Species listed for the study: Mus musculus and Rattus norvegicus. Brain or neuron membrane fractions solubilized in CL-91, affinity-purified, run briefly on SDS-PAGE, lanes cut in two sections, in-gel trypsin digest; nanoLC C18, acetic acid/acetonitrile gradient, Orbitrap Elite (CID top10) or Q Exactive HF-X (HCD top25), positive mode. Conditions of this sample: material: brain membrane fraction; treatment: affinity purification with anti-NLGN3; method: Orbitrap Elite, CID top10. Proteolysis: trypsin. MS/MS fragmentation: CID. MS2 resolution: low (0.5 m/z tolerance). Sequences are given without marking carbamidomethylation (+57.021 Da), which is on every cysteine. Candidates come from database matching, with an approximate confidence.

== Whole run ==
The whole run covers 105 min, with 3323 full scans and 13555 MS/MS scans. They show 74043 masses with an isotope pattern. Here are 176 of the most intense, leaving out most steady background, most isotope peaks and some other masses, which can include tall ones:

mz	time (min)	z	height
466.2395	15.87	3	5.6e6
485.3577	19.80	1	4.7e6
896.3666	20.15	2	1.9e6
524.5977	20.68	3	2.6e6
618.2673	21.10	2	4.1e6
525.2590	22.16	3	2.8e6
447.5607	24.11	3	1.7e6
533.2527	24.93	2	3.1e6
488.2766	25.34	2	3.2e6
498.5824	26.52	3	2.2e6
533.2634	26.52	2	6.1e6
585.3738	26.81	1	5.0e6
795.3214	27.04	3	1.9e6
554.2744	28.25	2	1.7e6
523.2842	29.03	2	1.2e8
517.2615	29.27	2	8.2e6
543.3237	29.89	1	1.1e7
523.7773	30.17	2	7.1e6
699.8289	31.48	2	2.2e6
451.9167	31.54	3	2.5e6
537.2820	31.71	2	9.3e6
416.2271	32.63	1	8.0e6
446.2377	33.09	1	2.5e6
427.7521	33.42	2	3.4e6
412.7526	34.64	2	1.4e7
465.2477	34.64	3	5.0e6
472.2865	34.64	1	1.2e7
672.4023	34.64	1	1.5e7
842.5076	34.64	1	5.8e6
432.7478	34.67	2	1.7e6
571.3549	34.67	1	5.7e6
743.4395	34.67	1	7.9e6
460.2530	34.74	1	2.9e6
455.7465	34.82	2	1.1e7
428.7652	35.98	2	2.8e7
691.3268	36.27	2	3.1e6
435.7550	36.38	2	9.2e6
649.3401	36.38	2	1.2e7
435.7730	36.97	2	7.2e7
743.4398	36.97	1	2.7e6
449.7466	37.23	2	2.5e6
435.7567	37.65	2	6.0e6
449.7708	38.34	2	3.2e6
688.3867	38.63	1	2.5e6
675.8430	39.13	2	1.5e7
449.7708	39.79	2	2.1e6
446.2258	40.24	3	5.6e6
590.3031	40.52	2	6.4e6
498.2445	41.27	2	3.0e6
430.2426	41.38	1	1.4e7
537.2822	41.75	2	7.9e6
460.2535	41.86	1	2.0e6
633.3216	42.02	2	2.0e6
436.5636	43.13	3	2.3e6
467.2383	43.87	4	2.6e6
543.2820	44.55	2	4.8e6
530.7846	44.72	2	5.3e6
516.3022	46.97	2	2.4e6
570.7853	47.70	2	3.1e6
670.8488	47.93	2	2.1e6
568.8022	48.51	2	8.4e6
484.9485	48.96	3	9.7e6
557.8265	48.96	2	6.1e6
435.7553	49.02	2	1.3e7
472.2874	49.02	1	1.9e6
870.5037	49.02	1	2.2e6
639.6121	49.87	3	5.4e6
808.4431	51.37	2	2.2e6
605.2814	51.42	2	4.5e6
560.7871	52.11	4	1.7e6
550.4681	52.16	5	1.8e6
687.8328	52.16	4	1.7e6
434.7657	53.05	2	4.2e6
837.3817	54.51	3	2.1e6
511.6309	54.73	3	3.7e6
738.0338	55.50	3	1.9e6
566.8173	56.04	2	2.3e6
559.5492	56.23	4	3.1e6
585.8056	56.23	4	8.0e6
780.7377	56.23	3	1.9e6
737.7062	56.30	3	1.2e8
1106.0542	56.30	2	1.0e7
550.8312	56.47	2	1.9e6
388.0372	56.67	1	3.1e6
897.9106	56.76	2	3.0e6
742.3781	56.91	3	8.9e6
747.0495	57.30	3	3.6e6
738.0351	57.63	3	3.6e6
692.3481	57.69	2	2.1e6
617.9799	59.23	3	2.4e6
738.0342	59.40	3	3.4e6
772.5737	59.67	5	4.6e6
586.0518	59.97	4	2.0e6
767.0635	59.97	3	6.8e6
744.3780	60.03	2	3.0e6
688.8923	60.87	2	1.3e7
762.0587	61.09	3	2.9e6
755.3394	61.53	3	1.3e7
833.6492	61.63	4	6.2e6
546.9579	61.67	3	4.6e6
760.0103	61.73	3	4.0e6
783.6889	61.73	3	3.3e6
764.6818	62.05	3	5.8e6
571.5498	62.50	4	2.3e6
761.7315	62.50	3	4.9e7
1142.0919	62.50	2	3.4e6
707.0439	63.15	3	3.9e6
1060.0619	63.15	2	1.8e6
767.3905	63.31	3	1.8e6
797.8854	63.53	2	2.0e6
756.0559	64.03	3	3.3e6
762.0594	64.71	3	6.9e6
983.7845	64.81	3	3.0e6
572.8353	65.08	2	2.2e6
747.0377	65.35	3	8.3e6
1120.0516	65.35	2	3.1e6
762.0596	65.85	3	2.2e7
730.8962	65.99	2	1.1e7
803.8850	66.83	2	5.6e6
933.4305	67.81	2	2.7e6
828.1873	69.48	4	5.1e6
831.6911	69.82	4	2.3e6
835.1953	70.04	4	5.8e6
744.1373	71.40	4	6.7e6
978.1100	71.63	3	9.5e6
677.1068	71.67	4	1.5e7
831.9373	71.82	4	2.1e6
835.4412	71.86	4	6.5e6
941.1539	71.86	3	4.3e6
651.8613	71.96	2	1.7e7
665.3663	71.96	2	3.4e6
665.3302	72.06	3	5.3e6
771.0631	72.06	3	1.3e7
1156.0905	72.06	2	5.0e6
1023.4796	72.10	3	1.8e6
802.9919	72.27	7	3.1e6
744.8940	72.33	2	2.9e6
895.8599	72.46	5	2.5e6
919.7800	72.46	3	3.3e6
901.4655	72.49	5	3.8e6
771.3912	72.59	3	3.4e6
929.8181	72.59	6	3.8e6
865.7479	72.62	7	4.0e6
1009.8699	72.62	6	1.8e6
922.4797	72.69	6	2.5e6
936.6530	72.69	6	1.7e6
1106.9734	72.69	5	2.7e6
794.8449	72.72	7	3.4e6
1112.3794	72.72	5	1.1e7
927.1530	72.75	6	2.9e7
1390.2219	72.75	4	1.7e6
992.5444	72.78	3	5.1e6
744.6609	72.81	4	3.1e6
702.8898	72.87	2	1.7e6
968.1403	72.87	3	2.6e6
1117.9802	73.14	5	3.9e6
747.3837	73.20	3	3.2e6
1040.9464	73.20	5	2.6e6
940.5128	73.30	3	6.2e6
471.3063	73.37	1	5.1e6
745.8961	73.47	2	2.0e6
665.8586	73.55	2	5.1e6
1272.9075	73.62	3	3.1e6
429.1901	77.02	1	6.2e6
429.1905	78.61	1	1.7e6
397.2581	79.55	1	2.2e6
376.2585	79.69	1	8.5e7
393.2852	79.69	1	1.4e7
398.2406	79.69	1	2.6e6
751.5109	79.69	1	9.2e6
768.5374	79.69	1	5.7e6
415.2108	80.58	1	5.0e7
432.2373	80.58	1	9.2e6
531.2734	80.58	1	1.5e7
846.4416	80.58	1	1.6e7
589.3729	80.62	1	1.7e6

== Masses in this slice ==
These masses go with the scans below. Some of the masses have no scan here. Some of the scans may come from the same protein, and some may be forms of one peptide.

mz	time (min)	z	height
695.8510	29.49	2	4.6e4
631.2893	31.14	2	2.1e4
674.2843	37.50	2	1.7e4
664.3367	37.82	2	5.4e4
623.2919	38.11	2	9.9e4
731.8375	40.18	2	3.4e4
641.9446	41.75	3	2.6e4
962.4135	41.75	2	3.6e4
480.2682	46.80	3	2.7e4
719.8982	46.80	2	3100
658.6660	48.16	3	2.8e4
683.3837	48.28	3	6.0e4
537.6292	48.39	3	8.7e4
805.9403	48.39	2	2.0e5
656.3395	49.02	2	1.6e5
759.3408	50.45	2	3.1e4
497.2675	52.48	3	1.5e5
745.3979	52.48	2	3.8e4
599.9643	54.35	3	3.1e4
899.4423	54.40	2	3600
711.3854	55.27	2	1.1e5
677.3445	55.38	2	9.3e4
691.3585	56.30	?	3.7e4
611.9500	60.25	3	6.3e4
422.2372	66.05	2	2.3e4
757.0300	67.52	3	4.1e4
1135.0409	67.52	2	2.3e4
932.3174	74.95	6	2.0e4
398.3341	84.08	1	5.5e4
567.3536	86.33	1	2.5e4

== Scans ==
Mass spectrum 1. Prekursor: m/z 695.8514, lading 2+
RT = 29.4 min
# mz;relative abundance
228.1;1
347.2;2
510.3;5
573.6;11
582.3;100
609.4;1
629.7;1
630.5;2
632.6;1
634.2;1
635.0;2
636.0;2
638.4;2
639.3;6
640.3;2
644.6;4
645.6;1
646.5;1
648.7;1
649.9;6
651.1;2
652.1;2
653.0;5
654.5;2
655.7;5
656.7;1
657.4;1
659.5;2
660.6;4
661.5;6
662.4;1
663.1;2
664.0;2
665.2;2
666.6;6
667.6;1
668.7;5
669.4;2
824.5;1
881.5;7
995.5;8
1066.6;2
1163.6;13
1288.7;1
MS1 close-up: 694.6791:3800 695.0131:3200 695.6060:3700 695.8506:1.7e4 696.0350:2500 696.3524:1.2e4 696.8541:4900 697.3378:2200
What each peak is:
- 347.2: y3
- 609.4: y5
- 995.5: y9
- 1163.6: y11
- 582.3: y11²⁺
- 639.3: y12²⁺
- 573.6: y11-H2O²⁺
- 630.5: y12-H2O²⁺
Ranking: {"INPANGNTVYAEK": 0.99}
From: Ig-like domain-containing protein (A0ABK0LAC7, Rattus norvegicus)

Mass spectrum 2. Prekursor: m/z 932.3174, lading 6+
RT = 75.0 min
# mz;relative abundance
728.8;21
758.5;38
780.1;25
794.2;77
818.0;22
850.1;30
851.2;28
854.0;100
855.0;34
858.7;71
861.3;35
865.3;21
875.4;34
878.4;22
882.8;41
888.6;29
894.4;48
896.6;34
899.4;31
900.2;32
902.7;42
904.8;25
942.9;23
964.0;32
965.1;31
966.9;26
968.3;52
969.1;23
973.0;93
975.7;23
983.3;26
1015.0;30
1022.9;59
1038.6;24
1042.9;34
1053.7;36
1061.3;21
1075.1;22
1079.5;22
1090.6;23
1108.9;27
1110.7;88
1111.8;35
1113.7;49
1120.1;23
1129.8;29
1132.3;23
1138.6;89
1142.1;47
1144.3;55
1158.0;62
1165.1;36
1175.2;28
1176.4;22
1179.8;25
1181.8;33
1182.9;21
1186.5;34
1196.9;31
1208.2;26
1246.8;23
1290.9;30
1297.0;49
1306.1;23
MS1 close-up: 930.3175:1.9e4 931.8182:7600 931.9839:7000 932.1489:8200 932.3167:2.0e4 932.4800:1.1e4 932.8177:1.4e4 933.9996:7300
What each peak is: no assignments
Ranking: no confident match

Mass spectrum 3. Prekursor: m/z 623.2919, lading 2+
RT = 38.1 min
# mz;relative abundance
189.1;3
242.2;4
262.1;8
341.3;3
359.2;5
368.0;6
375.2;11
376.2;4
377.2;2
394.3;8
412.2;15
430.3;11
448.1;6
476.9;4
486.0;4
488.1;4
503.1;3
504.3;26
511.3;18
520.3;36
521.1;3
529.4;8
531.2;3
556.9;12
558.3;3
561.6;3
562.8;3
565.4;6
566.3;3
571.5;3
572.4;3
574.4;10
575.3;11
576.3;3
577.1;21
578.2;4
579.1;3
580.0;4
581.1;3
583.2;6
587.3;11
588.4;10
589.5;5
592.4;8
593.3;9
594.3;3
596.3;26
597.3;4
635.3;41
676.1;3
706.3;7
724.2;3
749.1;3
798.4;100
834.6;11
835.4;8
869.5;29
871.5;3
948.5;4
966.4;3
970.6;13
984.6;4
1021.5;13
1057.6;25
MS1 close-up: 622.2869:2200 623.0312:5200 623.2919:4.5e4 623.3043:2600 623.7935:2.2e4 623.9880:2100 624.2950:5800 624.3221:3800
What each peak is:
- 262.1: y2
- 375.2: y3
- 504.3: y4
- 635.3: y5
- 798.4: y6
- 869.5: y7
- 970.6: y8
- 1057.6: y9
- 529.4: y9²⁺
- 189.1: b2
- 377.2: b4
- 871.5: b8
- 984.6: b9
- 520.3: y9-H2O²⁺
- 359.2: b4-H2O
- 430.3: b5-H2O
- 593.3: b6-H2O
- 724.2: b7-H2O
- 966.4: b9-H2O
- 376.2: y3 13C
- 594.3: b6-H2O 13C
Ranking: {"STSTAYMELSR": 0.99}
From: Ig-like domain-containing protein (A0ABK0L975, Rattus norvegicus)

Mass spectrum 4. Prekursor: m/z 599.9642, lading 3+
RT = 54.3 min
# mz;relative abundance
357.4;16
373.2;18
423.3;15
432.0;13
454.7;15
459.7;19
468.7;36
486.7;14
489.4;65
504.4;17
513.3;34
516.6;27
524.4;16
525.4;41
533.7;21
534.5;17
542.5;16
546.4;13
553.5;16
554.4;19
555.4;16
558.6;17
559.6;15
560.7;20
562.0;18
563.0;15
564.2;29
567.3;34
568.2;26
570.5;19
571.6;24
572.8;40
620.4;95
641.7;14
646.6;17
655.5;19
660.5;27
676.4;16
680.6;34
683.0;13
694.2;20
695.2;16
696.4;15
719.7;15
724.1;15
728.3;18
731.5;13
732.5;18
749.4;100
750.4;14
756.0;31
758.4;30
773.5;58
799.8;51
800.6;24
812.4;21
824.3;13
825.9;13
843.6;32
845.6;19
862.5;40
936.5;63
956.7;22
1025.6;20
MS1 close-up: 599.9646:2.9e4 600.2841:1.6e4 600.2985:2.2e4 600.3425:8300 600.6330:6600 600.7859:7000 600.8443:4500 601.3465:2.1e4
What each peak is:
- 489.4: y4
- 620.4: y5
- 749.4: y6
- 862.5: y7
- 432.0: y7²⁺
- 1025.6: y8
- 513.3: y8²⁺
- 773.5: b7
- 936.5: b8
- 468.7: b8²⁺
- 525.4: b9²⁺
- 655.5: b11²⁺
- 756.0: b13²⁺
- 812.4: b14²⁺
- 750.4: y6 13C
Ranking: {"DNSKNTLYLEMNSLR": 0.99}
From: Ig-like domain-containing protein (ENSRNOG00000067603, A0A8I6A6C3, Rattus norvegicus)

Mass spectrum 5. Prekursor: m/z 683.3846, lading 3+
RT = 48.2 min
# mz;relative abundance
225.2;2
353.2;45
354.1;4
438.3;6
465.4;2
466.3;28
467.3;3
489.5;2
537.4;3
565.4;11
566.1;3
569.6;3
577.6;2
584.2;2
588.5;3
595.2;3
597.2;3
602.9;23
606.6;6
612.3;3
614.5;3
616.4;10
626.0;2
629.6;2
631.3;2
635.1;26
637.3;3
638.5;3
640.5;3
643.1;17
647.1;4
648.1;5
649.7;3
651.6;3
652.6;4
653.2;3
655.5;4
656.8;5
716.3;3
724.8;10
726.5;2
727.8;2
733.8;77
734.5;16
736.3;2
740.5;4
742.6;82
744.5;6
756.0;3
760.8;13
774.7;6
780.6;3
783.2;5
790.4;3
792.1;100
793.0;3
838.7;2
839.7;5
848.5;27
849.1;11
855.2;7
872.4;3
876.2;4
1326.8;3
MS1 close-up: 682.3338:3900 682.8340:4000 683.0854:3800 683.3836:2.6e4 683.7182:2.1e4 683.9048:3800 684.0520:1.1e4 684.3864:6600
What each peak is:
- 616.4: y6
- 744.5: y7
- 606.6: y11²⁺
- 635.1: y12²⁺
- 742.6: y14²⁺
- 792.1: y15²⁺
- 848.5: y16²⁺
- 225.2: b2
- 353.2: b3
- 466.3: b4
- 565.4: b5
- 780.6: b7
- 726.5: y7-H2O
- 602.9: y17-H2O³⁺
- 438.3: a4
- 354.1: b3 13C
- 467.3: b4 13C
Ranking: {"[-17.0265]-QIQLVQSGPELKKPGESVK": 0.99}
From: Ig-like domain-containing protein (ENSRNOG00000062657, A0A8I6G1P7, Rattus norvegicus)

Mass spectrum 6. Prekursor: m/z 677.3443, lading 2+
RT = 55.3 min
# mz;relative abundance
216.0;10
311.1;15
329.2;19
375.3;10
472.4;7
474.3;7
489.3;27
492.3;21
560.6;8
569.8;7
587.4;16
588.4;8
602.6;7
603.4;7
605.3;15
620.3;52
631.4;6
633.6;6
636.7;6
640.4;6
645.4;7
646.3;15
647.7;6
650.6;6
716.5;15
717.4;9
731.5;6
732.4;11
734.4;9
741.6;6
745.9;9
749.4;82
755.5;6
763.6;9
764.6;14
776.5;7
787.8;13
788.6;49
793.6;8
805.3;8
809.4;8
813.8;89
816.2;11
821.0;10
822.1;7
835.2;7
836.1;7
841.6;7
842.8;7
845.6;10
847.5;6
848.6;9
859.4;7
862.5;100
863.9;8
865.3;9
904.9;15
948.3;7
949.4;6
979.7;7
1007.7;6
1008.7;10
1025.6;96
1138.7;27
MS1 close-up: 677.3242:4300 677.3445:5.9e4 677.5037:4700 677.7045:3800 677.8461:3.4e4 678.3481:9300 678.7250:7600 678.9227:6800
Relative to scan 4, this peptide measures about 444.20 Da lighter. Recurring here: scan 4's y4, y5, y6, y7 and y8. Shifted by that mass: that scan's b7 to 329.2 (b3 here), b8 to 492.3 (b4 here).
What each peak is:
- 375.3: y3
- 489.3: y4
- 620.3: y5
- 749.4: y6
- 862.5: y7
- 1025.6: y8
- 1138.7: y9
- 569.8: y9²⁺
- 329.2: b3
- 492.3: b4
- 605.3: b5
- 734.4: b6
- 865.3: b7
- 472.4: y4-NH3
- 603.4: y5-NH3
- 731.5: y6-H2O
- 732.4: y6-NH3
- 1007.7: y8-H2O
- 474.3: b4-H2O
- 587.4: b5-H2O
- 716.5: b6-H2O
- 847.5: b7-H2O
- 311.1: b3-H2O or y5²⁺
Ranking: {"NTLYLEMNSLR": 0.98}
From: Ig-like domain-containing protein (ENSRNOG00000067603, A0A8I6A6C3, Rattus norvegicus)

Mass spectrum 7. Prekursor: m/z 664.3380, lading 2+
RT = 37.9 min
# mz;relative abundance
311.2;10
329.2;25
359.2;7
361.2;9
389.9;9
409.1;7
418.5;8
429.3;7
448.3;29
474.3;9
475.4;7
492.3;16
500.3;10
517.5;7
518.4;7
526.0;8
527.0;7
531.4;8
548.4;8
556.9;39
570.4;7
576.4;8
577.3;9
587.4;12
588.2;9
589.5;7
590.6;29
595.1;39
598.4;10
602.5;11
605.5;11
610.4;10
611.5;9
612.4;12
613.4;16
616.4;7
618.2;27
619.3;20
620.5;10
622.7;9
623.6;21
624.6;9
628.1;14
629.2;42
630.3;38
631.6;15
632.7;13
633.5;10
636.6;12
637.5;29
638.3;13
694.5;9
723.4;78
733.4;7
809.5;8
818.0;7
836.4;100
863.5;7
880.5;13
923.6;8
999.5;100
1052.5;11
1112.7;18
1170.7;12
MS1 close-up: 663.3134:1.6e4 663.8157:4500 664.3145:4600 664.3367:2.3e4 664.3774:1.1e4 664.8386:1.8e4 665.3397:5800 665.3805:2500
What each peak is:
- 361.2: y3
- 448.3: y4
- 723.4: y6
- 836.4: y7
- 999.5: y8
- 500.3: y8²⁺
- 1112.7: y9
- 556.9: y9²⁺
- 329.2: b3
- 492.3: b4
- 605.5: b5
- 733.4: b6
- 880.5: b7
- 311.2: b3-H2O
- 474.3: b4-H2O
- 587.4: b5-H2O
- 863.5: b7-NH3
Ranking: {"NTLYLQM[+15.9949]SSVR": 0.99}
From: Ig-like domain-containing protein (A0ABK0L6I8, Rattus norvegicus)

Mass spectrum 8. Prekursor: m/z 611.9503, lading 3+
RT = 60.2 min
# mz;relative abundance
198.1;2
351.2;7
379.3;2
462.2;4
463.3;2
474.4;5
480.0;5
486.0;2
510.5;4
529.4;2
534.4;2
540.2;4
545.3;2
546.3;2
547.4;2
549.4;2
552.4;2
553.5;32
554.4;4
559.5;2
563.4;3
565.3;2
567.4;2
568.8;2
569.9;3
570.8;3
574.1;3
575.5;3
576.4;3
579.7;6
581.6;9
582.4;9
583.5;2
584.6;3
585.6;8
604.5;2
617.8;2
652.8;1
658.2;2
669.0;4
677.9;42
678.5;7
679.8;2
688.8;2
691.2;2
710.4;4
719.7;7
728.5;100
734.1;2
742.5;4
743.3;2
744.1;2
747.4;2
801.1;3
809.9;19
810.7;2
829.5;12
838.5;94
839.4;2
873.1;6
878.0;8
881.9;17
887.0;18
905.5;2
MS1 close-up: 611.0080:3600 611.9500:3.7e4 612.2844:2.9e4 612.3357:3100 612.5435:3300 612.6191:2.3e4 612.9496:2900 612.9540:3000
What each peak is:
- 474.4: y3
- 742.5: y5
- 510.5: y7²⁺
- 677.9: y10²⁺
- 809.9: y12²⁺
- 838.5: y13²⁺
- 881.9: y14²⁺
- 829.5: y13-H2O²⁺
- 582.4: y14-H2O³⁺
- 710.4: b7-H2O
- 553.5: y8²⁺ or y13-H2O³⁺
- 728.5: y11²⁺ or b7
Ranking: {"ASGYTFTSNYMHWIR": 0.99}
From: a variant or close relative of LOC367586 protein (LOC367586, Q5BJZ2, Rattus norvegicus)

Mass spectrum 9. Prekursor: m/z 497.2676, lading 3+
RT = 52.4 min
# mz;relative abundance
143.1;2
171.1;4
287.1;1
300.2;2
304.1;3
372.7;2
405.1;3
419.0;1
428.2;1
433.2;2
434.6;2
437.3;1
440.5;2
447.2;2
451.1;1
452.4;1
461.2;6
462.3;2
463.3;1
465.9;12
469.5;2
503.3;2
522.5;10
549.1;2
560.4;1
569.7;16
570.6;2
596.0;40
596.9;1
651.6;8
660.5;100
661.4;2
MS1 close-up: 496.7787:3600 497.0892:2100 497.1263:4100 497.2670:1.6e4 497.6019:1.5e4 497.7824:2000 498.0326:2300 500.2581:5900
What each peak is:
- 503.3: y5
- 372.7: y7²⁺
- 465.9: y9²⁺
- 522.5: y10²⁺
- 596.0: y11²⁺
- 660.5: y12²⁺
- 171.1: b2
- 651.6: y12-H2O²⁺
- 143.1: a2
Ranking: {"GLEFIGEIKPDGSK": 0.99}
From: Ig-like domain-containing protein (A0ABK0L6I8, Rattus norvegicus)

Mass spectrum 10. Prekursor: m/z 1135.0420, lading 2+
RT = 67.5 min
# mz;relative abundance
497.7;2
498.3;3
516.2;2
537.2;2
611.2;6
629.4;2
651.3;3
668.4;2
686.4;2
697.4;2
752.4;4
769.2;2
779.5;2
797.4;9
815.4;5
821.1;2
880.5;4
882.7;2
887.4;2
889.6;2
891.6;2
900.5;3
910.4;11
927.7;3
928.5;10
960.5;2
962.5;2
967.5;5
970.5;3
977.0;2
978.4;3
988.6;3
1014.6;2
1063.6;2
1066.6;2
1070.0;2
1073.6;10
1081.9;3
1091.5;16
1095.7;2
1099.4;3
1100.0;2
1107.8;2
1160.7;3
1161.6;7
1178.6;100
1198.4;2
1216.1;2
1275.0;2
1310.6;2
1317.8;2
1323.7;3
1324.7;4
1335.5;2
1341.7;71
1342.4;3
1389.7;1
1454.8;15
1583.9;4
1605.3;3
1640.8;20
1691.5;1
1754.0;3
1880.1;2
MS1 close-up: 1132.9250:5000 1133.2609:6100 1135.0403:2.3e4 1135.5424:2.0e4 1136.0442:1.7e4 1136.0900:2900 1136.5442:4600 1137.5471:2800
What each peak is:
- 537.2: y4
- 651.3: y5
- 752.4: y6
- 880.5: y8
- 967.5: y9
- 1178.6: y11
- 1341.7: y12
- 1454.8: y13
- 1583.9: y14
- 1640.8: y15
- 1754.0: y16
- 970.5: y17²⁺
- 629.4: b5
- 686.4: b6
- 815.4: b7
- 928.5: b8
- 1091.5: b9
- 1389.7: b12
- 1161.6: y11-NH3
- 1323.7: y12-H2O
- 1324.7: y12-NH3
- 498.3: b4-H2O
- 611.2: b5-H2O
- 797.4: b7-H2O
- 910.4: b8-H2O
- 1073.6: b9-H2O
- 900.5: a8
Ranking: {"SLEWIGEIYPNSGATNFNEK": 0.99}
From: Ig-like domain-containing protein (A0ABK0L975, Rattus norvegicus)

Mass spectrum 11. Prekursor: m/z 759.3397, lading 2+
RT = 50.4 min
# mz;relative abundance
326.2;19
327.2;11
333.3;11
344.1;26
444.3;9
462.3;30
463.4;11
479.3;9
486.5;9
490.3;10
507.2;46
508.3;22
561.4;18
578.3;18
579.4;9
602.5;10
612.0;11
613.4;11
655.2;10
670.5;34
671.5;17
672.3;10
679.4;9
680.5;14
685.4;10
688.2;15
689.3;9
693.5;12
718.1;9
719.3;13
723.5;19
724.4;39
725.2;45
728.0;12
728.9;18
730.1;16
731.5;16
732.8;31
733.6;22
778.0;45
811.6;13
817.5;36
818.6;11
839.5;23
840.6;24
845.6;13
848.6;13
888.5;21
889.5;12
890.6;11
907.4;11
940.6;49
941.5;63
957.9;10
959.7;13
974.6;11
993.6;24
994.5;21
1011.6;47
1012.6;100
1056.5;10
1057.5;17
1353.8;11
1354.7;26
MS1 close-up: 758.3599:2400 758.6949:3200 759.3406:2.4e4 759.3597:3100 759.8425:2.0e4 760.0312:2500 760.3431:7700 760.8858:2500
What each peak is:
- 333.3: y3
- 462.3: y4
- 561.4: y5
- 724.4: y6
- 839.5: y7
- 940.6: y8
- 1011.6: y9
- 344.1: b3
- 507.2: b4
- 578.3: b5
- 679.4: b6
- 1056.5: b9
- 444.3: y4-H2O
- 993.6: y9-H2O
- 326.2: b3-H2O
- 490.3: b4-NH3
- 1354.7: b12-NH3
- 479.3: a4
- 463.4: y4 13C
Ranking: {"[+27.9949]-SNNYATDYVESVK": 0.65, "S[+27.9949]NNYATDYVESVK": 0.20}
The doubt is over which residue is modified.
From: Ig-like domain-containing protein (A0ABK0LW85, Rattus norvegicus)

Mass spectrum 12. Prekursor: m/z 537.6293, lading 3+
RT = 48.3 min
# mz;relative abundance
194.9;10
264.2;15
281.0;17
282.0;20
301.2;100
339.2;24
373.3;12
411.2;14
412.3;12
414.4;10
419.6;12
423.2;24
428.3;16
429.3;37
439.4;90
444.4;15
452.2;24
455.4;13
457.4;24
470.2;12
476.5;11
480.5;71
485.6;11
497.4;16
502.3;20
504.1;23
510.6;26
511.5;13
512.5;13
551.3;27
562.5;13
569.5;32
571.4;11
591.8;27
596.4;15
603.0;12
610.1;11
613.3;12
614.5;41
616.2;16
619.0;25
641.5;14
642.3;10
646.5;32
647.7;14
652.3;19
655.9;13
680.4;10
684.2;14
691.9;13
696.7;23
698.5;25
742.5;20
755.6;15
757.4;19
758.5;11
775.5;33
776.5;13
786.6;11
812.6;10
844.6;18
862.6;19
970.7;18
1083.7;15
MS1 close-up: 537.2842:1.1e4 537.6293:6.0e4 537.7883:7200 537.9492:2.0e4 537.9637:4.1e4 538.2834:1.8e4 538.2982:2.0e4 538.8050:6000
What each peak is:
- 301.2: y3
- 429.3: y4
- 641.5: y6
- 755.6: y8
- 812.6: y9
- 571.4: y12²⁺
- 691.9: y14²⁺
- 470.2: b4
- 569.5: b5
- 970.7: b10
- 1083.7: b11
- 591.8: b12²⁺
- 655.9: b13²⁺
- 339.2: b3-H2O
- 457.4: y10²⁺ or b9²⁺
- 680.4: b6-H2O or y7-H2O
- 698.5: y7 or b6
Ranking: {"EVQLVETGGGLVQPGK": 0.99}
From: Ig-like domain-containing protein (A0ABK0LW85, Rattus norvegicus)

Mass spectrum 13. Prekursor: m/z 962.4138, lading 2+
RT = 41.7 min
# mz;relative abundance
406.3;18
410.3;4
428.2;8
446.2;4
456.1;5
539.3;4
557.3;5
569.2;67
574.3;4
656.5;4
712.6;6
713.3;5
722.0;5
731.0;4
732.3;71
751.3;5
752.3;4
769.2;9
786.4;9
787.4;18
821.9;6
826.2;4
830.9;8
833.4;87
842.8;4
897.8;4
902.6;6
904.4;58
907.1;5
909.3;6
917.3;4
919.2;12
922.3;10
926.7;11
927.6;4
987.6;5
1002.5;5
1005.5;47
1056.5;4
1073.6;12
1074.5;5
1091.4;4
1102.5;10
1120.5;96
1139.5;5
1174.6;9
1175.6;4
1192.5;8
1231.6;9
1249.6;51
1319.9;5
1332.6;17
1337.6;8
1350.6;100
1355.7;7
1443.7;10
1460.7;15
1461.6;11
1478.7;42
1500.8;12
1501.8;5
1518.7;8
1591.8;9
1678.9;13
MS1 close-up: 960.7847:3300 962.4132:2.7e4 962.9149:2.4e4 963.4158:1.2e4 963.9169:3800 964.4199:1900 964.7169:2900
What each peak is:
- 406.3: y3
- 569.2: y4
- 732.3: y5
- 833.4: y6
- 904.4: y7
- 1005.5: y8
- 1120.5: y9
- 1249.6: y10
- 1350.6: y11
- 1478.7: y12
- 1591.8: y13
- 1678.9: y14
- 446.2: b4
- 574.3: b5
- 1091.4: b10
- 1192.5: b11
- 1355.7: b12
- 1518.7: b13
- 987.6: y8-H2O
- 1102.5: y9-H2O
- 1231.6: y10-H2O
- 1332.6: y11-H2O
- 1460.7: y12-H2O
- 731.0: y12-H2O²⁺
- 428.2: b4-H2O
- 557.3: b5-NH3
- 786.4: b7-H2O
- 902.6: b8-NH3
- 1002.5: b9-H2O
- 1073.6: b10-H2O
- 1174.6: b11-H2O
- 1337.6: b12-H2O
- 787.4: b7-NH3 or y13-H2O²⁺
Ranking: {"MNSLQTEDTATYYCAR": 0.99}
From: Ig-like domain-containing protein (A0ABK0L5I9, Rattus norvegicus)

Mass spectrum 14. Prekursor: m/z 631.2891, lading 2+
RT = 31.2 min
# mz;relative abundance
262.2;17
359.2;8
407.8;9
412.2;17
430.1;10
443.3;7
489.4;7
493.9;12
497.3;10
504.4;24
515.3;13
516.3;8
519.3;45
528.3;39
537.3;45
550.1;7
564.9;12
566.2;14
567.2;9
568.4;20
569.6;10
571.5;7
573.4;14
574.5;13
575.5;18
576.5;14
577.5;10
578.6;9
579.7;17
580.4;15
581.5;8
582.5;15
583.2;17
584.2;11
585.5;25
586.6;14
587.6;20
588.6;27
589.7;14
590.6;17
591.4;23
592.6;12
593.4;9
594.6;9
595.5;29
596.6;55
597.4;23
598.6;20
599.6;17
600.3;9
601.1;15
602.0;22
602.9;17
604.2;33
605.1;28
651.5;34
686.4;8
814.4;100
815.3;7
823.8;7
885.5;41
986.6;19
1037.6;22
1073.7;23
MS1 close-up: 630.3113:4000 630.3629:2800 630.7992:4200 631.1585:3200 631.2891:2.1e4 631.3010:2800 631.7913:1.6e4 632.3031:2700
Relative to scan 3, this peptide measures about 15.99 Da heavier. The peaks in common include that scan's y2 and y4. Moved by the same mass: scan 3's y5 to 651.5, y6 to 814.4, y7 to 885.5, y8 to 986.6, y9 to 1073.7.
What each peak is:
- 262.2: y2
- 504.4: y4
- 651.5: y5
- 814.4: y6
- 407.8: y6²⁺
- 885.5: y7
- 443.3: y7²⁺
- 986.6: y8
- 493.9: y8²⁺
- 1073.7: y9
- 537.3: y9²⁺
- 359.2: b4-H2O
- 815.3: y6 13C
Ranking: {"STSTAYM[+15.9949]ELSR": 0.99}
From: Ig-like domain-containing protein (A0ABK0L975, Rattus norvegicus)

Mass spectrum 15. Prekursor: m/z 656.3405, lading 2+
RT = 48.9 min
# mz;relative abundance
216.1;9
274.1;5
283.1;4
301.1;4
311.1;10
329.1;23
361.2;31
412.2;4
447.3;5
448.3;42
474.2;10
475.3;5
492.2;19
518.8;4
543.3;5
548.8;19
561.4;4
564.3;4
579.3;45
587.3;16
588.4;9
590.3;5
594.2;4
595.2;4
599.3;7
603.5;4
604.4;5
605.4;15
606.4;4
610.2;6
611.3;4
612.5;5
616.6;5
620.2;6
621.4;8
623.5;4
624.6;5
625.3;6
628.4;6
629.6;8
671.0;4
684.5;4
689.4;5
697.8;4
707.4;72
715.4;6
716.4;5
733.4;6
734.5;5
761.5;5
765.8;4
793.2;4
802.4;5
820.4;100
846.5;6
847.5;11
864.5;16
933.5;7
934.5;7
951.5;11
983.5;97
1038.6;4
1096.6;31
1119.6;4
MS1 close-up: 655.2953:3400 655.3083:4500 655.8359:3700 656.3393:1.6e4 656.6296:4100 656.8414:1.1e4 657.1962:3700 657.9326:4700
Relative to scan 7, this peptide measures about 15.99 Da lighter. Recurring here: scan 7's b3, b4, b5, b6, y3 and y4. Shifted by that mass: scan 7's b7 to 864.5, y6 to 707.4, y7 to 820.4, y8 to 983.5, y9 to 1096.6.
What each peak is:
- 274.1: y2
- 361.2: y3
- 448.3: y4
- 579.3: y5
- 707.4: y6
- 820.4: y7
- 983.5: y8
- 1096.6: y9
- 548.8: y9²⁺
- 599.3: y10²⁺
- 216.1: b2
- 329.1: b3
- 492.2: b4
- 605.4: b5
- 733.4: b6
- 864.5: b7
- 951.5: b8
- 1038.6: b9
- 561.4: y5-H2O
- 689.4: y6-H2O
- 802.4: y7-H2O
- 311.1: b3-H2O
- 474.2: b4-H2O
- 587.3: b5-H2O
- 715.4: b6-H2O
- 846.5: b7-H2O
- 847.5: b7-NH3
- 933.5: b8-H2O
- 1119.6: b10-H2O
- 301.1: a3
- 606.4: b5 13C
Ranking: {"NTLYLQMSSVR": 0.99}
From: Ig-like domain-containing protein (A0ABK0L6I8, Rattus norvegicus)

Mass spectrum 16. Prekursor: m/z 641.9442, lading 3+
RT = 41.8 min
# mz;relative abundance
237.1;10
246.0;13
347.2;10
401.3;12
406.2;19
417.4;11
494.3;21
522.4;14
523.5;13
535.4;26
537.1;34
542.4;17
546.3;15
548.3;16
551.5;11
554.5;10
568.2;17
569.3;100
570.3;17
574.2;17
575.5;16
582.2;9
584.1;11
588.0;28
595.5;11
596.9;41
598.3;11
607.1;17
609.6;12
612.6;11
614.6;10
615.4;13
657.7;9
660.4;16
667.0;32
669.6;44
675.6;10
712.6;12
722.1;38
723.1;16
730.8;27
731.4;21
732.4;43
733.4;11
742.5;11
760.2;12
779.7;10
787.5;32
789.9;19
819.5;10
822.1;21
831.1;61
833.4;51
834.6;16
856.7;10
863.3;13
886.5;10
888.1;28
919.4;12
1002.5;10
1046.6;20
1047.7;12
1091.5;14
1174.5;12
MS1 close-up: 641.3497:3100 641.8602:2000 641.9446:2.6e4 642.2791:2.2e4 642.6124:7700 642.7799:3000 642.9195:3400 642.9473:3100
The same neutral mass as scan 13, at another charge and at about the same time. The peaks in common include that scan's b10, y3, y4, y5 and y6.
What each peak is:
- 406.2: y3
- 569.3: y4
- 732.4: y5
- 833.4: y6
- 417.4: y6²⁺
- 246.0: b2
- 919.4: b8
- 1091.5: b10
- 596.9: b11²⁺
- 760.2: b13²⁺
- 667.0: y11-H2O²⁺
- 537.1: b10-H2O²⁺
- 1174.5: b11-H2O
- 588.0: b11-H2O²⁺
- 669.6: b12-H2O²⁺
- 546.3: b10²⁺ or a5
- 831.1: b14-H2O²⁺ or y14-H2O²⁺
- 570.3: y4 13C
- 733.4: y5 13C
- 834.6: y6 13C
Ranking: {"MNSLQTEDTATYYCAR": 0.99}
From: Ig-like domain-containing protein (A0ABK0L5I9, Rattus norvegicus)

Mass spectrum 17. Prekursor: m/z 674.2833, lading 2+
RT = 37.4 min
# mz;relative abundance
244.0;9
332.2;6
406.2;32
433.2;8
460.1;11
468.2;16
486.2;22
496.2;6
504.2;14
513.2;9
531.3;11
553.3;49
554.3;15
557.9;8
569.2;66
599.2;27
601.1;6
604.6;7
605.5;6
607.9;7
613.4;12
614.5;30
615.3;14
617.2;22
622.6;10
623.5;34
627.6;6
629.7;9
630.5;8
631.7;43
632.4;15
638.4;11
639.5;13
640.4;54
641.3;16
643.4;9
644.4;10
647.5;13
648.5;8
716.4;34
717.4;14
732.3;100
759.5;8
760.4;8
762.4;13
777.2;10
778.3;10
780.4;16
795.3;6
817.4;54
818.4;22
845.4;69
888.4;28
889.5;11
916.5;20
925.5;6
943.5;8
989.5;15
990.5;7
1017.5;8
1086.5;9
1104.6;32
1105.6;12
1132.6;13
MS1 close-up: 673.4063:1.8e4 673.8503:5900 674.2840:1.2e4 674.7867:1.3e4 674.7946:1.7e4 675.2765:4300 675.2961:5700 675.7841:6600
What each peak is:
- 406.2: y3
- 553.3: y4
- 716.4: y5
- 817.4: y6
- 888.4: y7
- 989.5: y8
- 1104.6: y9
- 244.0: b2
- 460.1: b4
- 531.3: b5
- 632.4: b6
- 795.3: b7
- 1086.5: y9-H2O
- 513.2: b5-H2O
- 925.5: b8-NH3
- 554.3: y4 13C
- 717.4: y5 13C
- 818.4: y6 13C
- 889.5: y7 13C
- 990.5: y8 13C
- 1105.6: y9 13C
Ranking: {"NEDTATYFCAR": 0.99}
From: Ig-like domain-containing protein (ENSRNOG00000062657, A0A8I6G1P7, Rattus norvegicus)

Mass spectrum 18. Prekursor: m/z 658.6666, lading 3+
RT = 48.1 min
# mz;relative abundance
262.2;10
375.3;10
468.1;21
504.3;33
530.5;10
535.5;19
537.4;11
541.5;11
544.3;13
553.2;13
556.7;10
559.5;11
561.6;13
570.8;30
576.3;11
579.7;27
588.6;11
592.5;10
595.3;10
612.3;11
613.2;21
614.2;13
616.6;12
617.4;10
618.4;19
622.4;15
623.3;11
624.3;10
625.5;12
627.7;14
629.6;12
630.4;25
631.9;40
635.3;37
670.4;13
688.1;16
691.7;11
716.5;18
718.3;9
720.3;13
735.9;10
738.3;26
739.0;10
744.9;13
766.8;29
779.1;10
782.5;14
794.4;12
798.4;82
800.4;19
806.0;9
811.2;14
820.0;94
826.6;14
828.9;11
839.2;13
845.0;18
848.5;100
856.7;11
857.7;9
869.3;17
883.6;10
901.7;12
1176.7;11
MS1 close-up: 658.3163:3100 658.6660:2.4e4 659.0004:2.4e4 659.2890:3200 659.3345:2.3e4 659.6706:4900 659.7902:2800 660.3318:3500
Against scan 3, the neutral mass is about 728.41 Da heavier. Recurring here: that scan's y2, y3, y4, y5, y6 and y7.
What each peak is:
- 262.2: y2
- 375.3: y3
- 504.3: y4
- 635.3: y5
- 798.4: y6
- 869.3: y7
- 744.9: y13²⁺
- 794.4: y14²⁺
- 845.0: y15²⁺
- 901.7: y16²⁺
- 1176.7: b12
- 670.4: b13²⁺
- 800.4: b15²⁺
- 579.7: y10²⁺ or b12-H2O²⁺
- 735.9: b14²⁺ or y13-H2O²⁺
Ranking: {"ATLTVDKSTSTAYMELSR": 0.99}
From: Ig-like domain-containing protein (A0ABK0L975, Rattus norvegicus)

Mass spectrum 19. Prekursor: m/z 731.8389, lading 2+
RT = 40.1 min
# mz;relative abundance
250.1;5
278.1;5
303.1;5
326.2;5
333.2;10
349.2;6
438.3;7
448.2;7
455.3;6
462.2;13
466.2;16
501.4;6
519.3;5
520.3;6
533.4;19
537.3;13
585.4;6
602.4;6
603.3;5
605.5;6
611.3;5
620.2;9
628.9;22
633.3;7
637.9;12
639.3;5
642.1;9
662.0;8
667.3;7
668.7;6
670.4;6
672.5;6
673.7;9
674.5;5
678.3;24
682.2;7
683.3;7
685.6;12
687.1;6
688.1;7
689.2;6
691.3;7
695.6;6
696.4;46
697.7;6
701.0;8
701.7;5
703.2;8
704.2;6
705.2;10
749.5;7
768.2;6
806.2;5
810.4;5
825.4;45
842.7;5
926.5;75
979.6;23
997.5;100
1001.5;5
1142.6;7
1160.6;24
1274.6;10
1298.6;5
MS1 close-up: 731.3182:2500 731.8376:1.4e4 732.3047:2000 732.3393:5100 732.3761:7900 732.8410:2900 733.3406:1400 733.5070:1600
What each peak is:
- 333.2: y3
- 462.2: y4
- 533.4: y5
- 696.4: y6
- 825.4: y7
- 926.5: y8
- 997.5: y9
- 1160.6: y10
- 1274.6: y11
- 637.9: y11²⁺
- 303.1: b3
- 466.2: b4
- 537.3: b5
- 1001.5: b9
- 678.3: y6-H2O
- 979.6: y9-H2O
- 1142.6: y10-H2O
- 628.9: y11-H2O²⁺
- 448.2: b4-H2O
- 519.3: b5-H2O
- 520.3: b5-NH3
- 620.2: b6-H2O
- 749.5: b7-H2O
- 1298.6: b12-H2O
- 438.3: a4
Ranking: {"STNYATEYAESVK": 0.99}
From: Ig-like domain-containing protein (ENSRNOG00000071091, A0A8I6GLJ8, Rattus norvegicus)

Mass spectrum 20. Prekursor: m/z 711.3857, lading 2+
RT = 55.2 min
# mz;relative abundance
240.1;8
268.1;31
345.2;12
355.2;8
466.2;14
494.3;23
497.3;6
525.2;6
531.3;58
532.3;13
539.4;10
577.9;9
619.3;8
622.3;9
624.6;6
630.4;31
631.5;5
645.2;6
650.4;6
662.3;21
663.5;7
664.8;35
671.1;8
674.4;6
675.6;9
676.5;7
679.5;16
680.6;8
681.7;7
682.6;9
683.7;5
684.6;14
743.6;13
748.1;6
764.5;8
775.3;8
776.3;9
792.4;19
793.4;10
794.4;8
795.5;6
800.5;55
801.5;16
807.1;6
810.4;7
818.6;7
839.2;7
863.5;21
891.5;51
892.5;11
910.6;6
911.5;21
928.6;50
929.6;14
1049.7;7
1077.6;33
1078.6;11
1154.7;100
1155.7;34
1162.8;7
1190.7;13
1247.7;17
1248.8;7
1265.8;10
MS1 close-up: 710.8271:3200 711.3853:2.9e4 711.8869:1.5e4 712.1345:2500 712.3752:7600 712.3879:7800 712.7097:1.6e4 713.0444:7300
What each peak is:
- 345.2: y3
- 531.3: y4
- 630.4: y5
- 743.6: y6
- 800.5: y7
- 928.6: y8
- 1154.7: y10
- 577.9: y10²⁺
- 268.1: b2
- 494.3: b4
- 622.3: b5
- 792.4: b7
- 891.5: b8
- 1077.6: b9
- 539.4: b9²⁺
- 1190.7: b10
- 1247.7: b11
- 910.6: y8-H2O
- 911.5: y8-NH3
- 662.3: b6-NH3
- 775.3: b7-NH3
- 240.1: a2
- 466.2: a4
- 863.5: a8
- 1049.7: a9
- 532.3: y4 13C
- 631.5: y5 13C
- 663.5: b6-NH3 13C
- 793.4: b7 13C
- 801.5: y7 13C
- 892.5: b8 13C
- 929.6: y8 13C
- 1078.6: b9 13C
- 1155.7: y10 13C
- 1248.8: b11 13C
Ranking: {"[-17.0265]-QRPEQGLVWIGR": 0.99}
From: Ig-like domain-containing protein (A0ABK0LAC7, Rattus norvegicus)

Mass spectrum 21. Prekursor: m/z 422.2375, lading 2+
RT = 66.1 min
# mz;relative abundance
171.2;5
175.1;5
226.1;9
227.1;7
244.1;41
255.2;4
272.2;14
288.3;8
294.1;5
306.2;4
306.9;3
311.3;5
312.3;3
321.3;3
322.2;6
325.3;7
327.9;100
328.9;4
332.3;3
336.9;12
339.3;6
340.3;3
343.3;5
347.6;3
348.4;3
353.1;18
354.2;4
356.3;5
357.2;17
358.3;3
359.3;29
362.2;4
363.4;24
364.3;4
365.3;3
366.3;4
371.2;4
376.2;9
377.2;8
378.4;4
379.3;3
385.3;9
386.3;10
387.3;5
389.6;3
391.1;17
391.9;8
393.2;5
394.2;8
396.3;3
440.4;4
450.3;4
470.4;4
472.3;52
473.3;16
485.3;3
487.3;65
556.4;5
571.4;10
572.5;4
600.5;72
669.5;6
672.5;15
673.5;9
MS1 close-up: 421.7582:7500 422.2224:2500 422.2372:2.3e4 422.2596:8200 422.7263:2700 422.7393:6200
What each peak is:
- 175.1: y1
- 288.3: y2
- 359.3: y3
- 487.3: y4
- 600.5: y5
- 244.1: b2
- 357.2: b3
- 485.3: b4
- 669.5: b6
- 226.1: b2-H2O
- 339.3: b3-H2O
- 358.3: b3 13C
Ranking: {"DQLQALR": 0.80, "ENLQALR": 0.10}
More than one peptide fits the precursor and some of the fragments.

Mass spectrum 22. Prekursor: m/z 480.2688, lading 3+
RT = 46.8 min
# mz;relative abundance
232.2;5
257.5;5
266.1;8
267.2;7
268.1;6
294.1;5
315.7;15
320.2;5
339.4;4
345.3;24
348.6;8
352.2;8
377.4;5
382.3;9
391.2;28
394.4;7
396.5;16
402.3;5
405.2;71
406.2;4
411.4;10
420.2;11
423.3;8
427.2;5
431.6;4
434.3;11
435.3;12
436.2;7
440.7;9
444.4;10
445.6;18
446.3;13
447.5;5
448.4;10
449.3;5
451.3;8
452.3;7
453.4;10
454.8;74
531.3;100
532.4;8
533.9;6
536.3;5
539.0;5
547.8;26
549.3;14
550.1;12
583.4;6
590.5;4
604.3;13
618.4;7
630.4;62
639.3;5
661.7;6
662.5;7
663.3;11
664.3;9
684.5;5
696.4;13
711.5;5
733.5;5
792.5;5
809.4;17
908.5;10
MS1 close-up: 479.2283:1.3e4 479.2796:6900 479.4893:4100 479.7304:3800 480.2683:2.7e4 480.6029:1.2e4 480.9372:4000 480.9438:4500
Relative to scan 20, this peptide measures about 17.03 Da heavier. Shared peaks include that scan's y3, y4 and y5. Shifted by that mass, divided by the ion's charge: scan 20's b5 to 639.3, b7 to 809.4, b8 to 908.5, b9²⁺ to 547.8.
What each peak is:
- 232.2: y2
- 345.3: y3
- 531.3: y4
- 630.4: y5
- 382.3: b3
- 639.3: b5
- 320.2: b5²⁺
- 696.4: b6
- 348.6: b6²⁺
- 809.4: b7
- 405.2: b7²⁺
- 908.5: b8
- 454.8: b8²⁺
- 547.8: b9²⁺
- 604.3: b10²⁺
- 396.5: b7-H2O²⁺
- 532.4: y4 13C
Ranking: {"QRPEQGLVWIGR": 0.99}
From: Ig-like domain-containing protein (A0ABK0LAC7, Rattus norvegicus)

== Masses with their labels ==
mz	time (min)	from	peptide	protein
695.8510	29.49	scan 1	INPANGNTVYAEK	Ig-like domain-containing protein (A0ABK0LAC7)
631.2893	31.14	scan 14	STSTAYM[+15.9949]ELSR	Ig-like domain-containing protein (A0ABK0L975)
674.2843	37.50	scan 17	NEDTATYFCAR	Ig-like domain-containing protein (A0A8I6G1P7)
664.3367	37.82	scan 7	NTLYLQM[+15.9949]SSVR	Ig-like domain-containing protein (A0ABK0L6I8)
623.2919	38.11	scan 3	STSTAYMELSR	Ig-like domain-containing protein (A0ABK0L975)
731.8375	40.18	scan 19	STNYATEYAESVK	Ig-like domain-containing protein (A0A8I6GLJ8)
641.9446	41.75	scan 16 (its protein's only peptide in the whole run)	MNSLQTEDTATYYCAR	Ig-like domain-containing protein (A0ABK0L5I9) (rests on one peptide)
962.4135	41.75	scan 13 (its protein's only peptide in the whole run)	MNSLQTEDTATYYCAR	Ig-like domain-containing protein (A0ABK0L5I9) (rests on one peptide)
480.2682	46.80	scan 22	QRPEQGLVWIGR	Ig-like domain-containing protein (A0ABK0LAC7)
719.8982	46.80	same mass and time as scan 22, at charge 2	QRPEQGLVWIGR	Ig-like domain-containing protein (A0ABK0LAC7)
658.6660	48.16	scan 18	ATLTVDKSTSTAYMELSR	Ig-like domain-containing protein (A0ABK0L975)
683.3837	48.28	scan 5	[-17.0265]-QIQLVQSGPELKKPGESVK	Ig-like domain-containing protein (A0A8I6G1P7)
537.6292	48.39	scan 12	EVQLVETGGGLVQPGK	Ig-like domain-containing protein (A0ABK0LW85)
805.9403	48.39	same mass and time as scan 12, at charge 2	EVQLVETGGGLVQPGK	Ig-like domain-containing protein (A0ABK0LW85)
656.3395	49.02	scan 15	NTLYLQMSSVR	Ig-like domain-containing protein (A0ABK0L6I8)
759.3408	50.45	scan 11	[+27.9949]-SNNYATDYVESVK (site uncertain)	Ig-like domain-containing protein (A0ABK0LW85)
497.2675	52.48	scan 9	GLEFIGEIKPDGSK	Ig-like domain-containing protein (A0ABK0L6I8)
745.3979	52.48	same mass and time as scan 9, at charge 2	GLEFIGEIKPDGSK	Ig-like domain-containing protein (A0ABK0L6I8)
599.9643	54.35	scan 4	DNSKNTLYLEMNSLR	Ig-like domain-containing protein (A0A8I6A6C3)
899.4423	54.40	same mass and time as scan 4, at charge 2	DNSKNTLYLEMNSLR	Ig-like domain-containing protein (A0A8I6A6C3)
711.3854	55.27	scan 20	[-17.0265]-QRPEQGLVWIGR	Ig-like domain-containing protein (A0ABK0LAC7)
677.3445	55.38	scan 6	NTLYLEMNSLR	Ig-like domain-containing protein (A0A8I6A6C3)
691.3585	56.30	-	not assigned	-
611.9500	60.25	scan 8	ASGYTFTSNYMHWIR	a variant or close relative of LOC367586 protein (Q5BJZ2)
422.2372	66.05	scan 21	DQLQALR (uncertain)	-
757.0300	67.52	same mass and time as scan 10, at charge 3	SLEWIGEIYPNSGATNFNEK	Ig-like domain-containing protein (A0ABK0L975)
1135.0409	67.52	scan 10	SLEWIGEIYPNSGATNFNEK	Ig-like domain-containing protein (A0ABK0L975)
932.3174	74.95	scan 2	not assigned	-
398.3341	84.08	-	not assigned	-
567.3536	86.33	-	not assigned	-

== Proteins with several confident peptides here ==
- Scans 1, 20 and 22: 2 peptides of Ig-like domain-containing protein (A0ABK0LAC7, Rattus norvegicus). These scans cover residues 39-63 of its 105 residues.
- Scans 3, 10, 14 and 18: 3 peptides of Ig-like domain-containing protein (A0ABK0L975, Rattus norvegicus). These scans cover residues 44-63 and 68-85 of its 105 residues.
- Scans 4 and 6: 2 peptides of Ig-like domain-containing protein (ENSRNOG00000067603, A0A8I6A6C3, Rattus norvegicus). These scans cover residues 73-87 of its 105 residues.
- Scans 5 and 17: 2 peptides of Ig-like domain-containing protein (ENSRNOG00000062657, A0A8I6G1P7, Rattus norvegicus). These scans cover residues 36-54 and 123-133 of its 136 residues.
- Scans 7, 9 and 15: 2 peptides of Ig-like domain-containing protein (A0ABK0L6I8, Rattus norvegicus). These scans cover residues 44-57 and 77-87 of its 117 residues.
- Scans 11 and 12: 2 peptides of Ig-like domain-containing protein (A0ABK0LW85, Rattus norvegicus). These scans cover residues 1-16 and 55-67 of its 107 residues.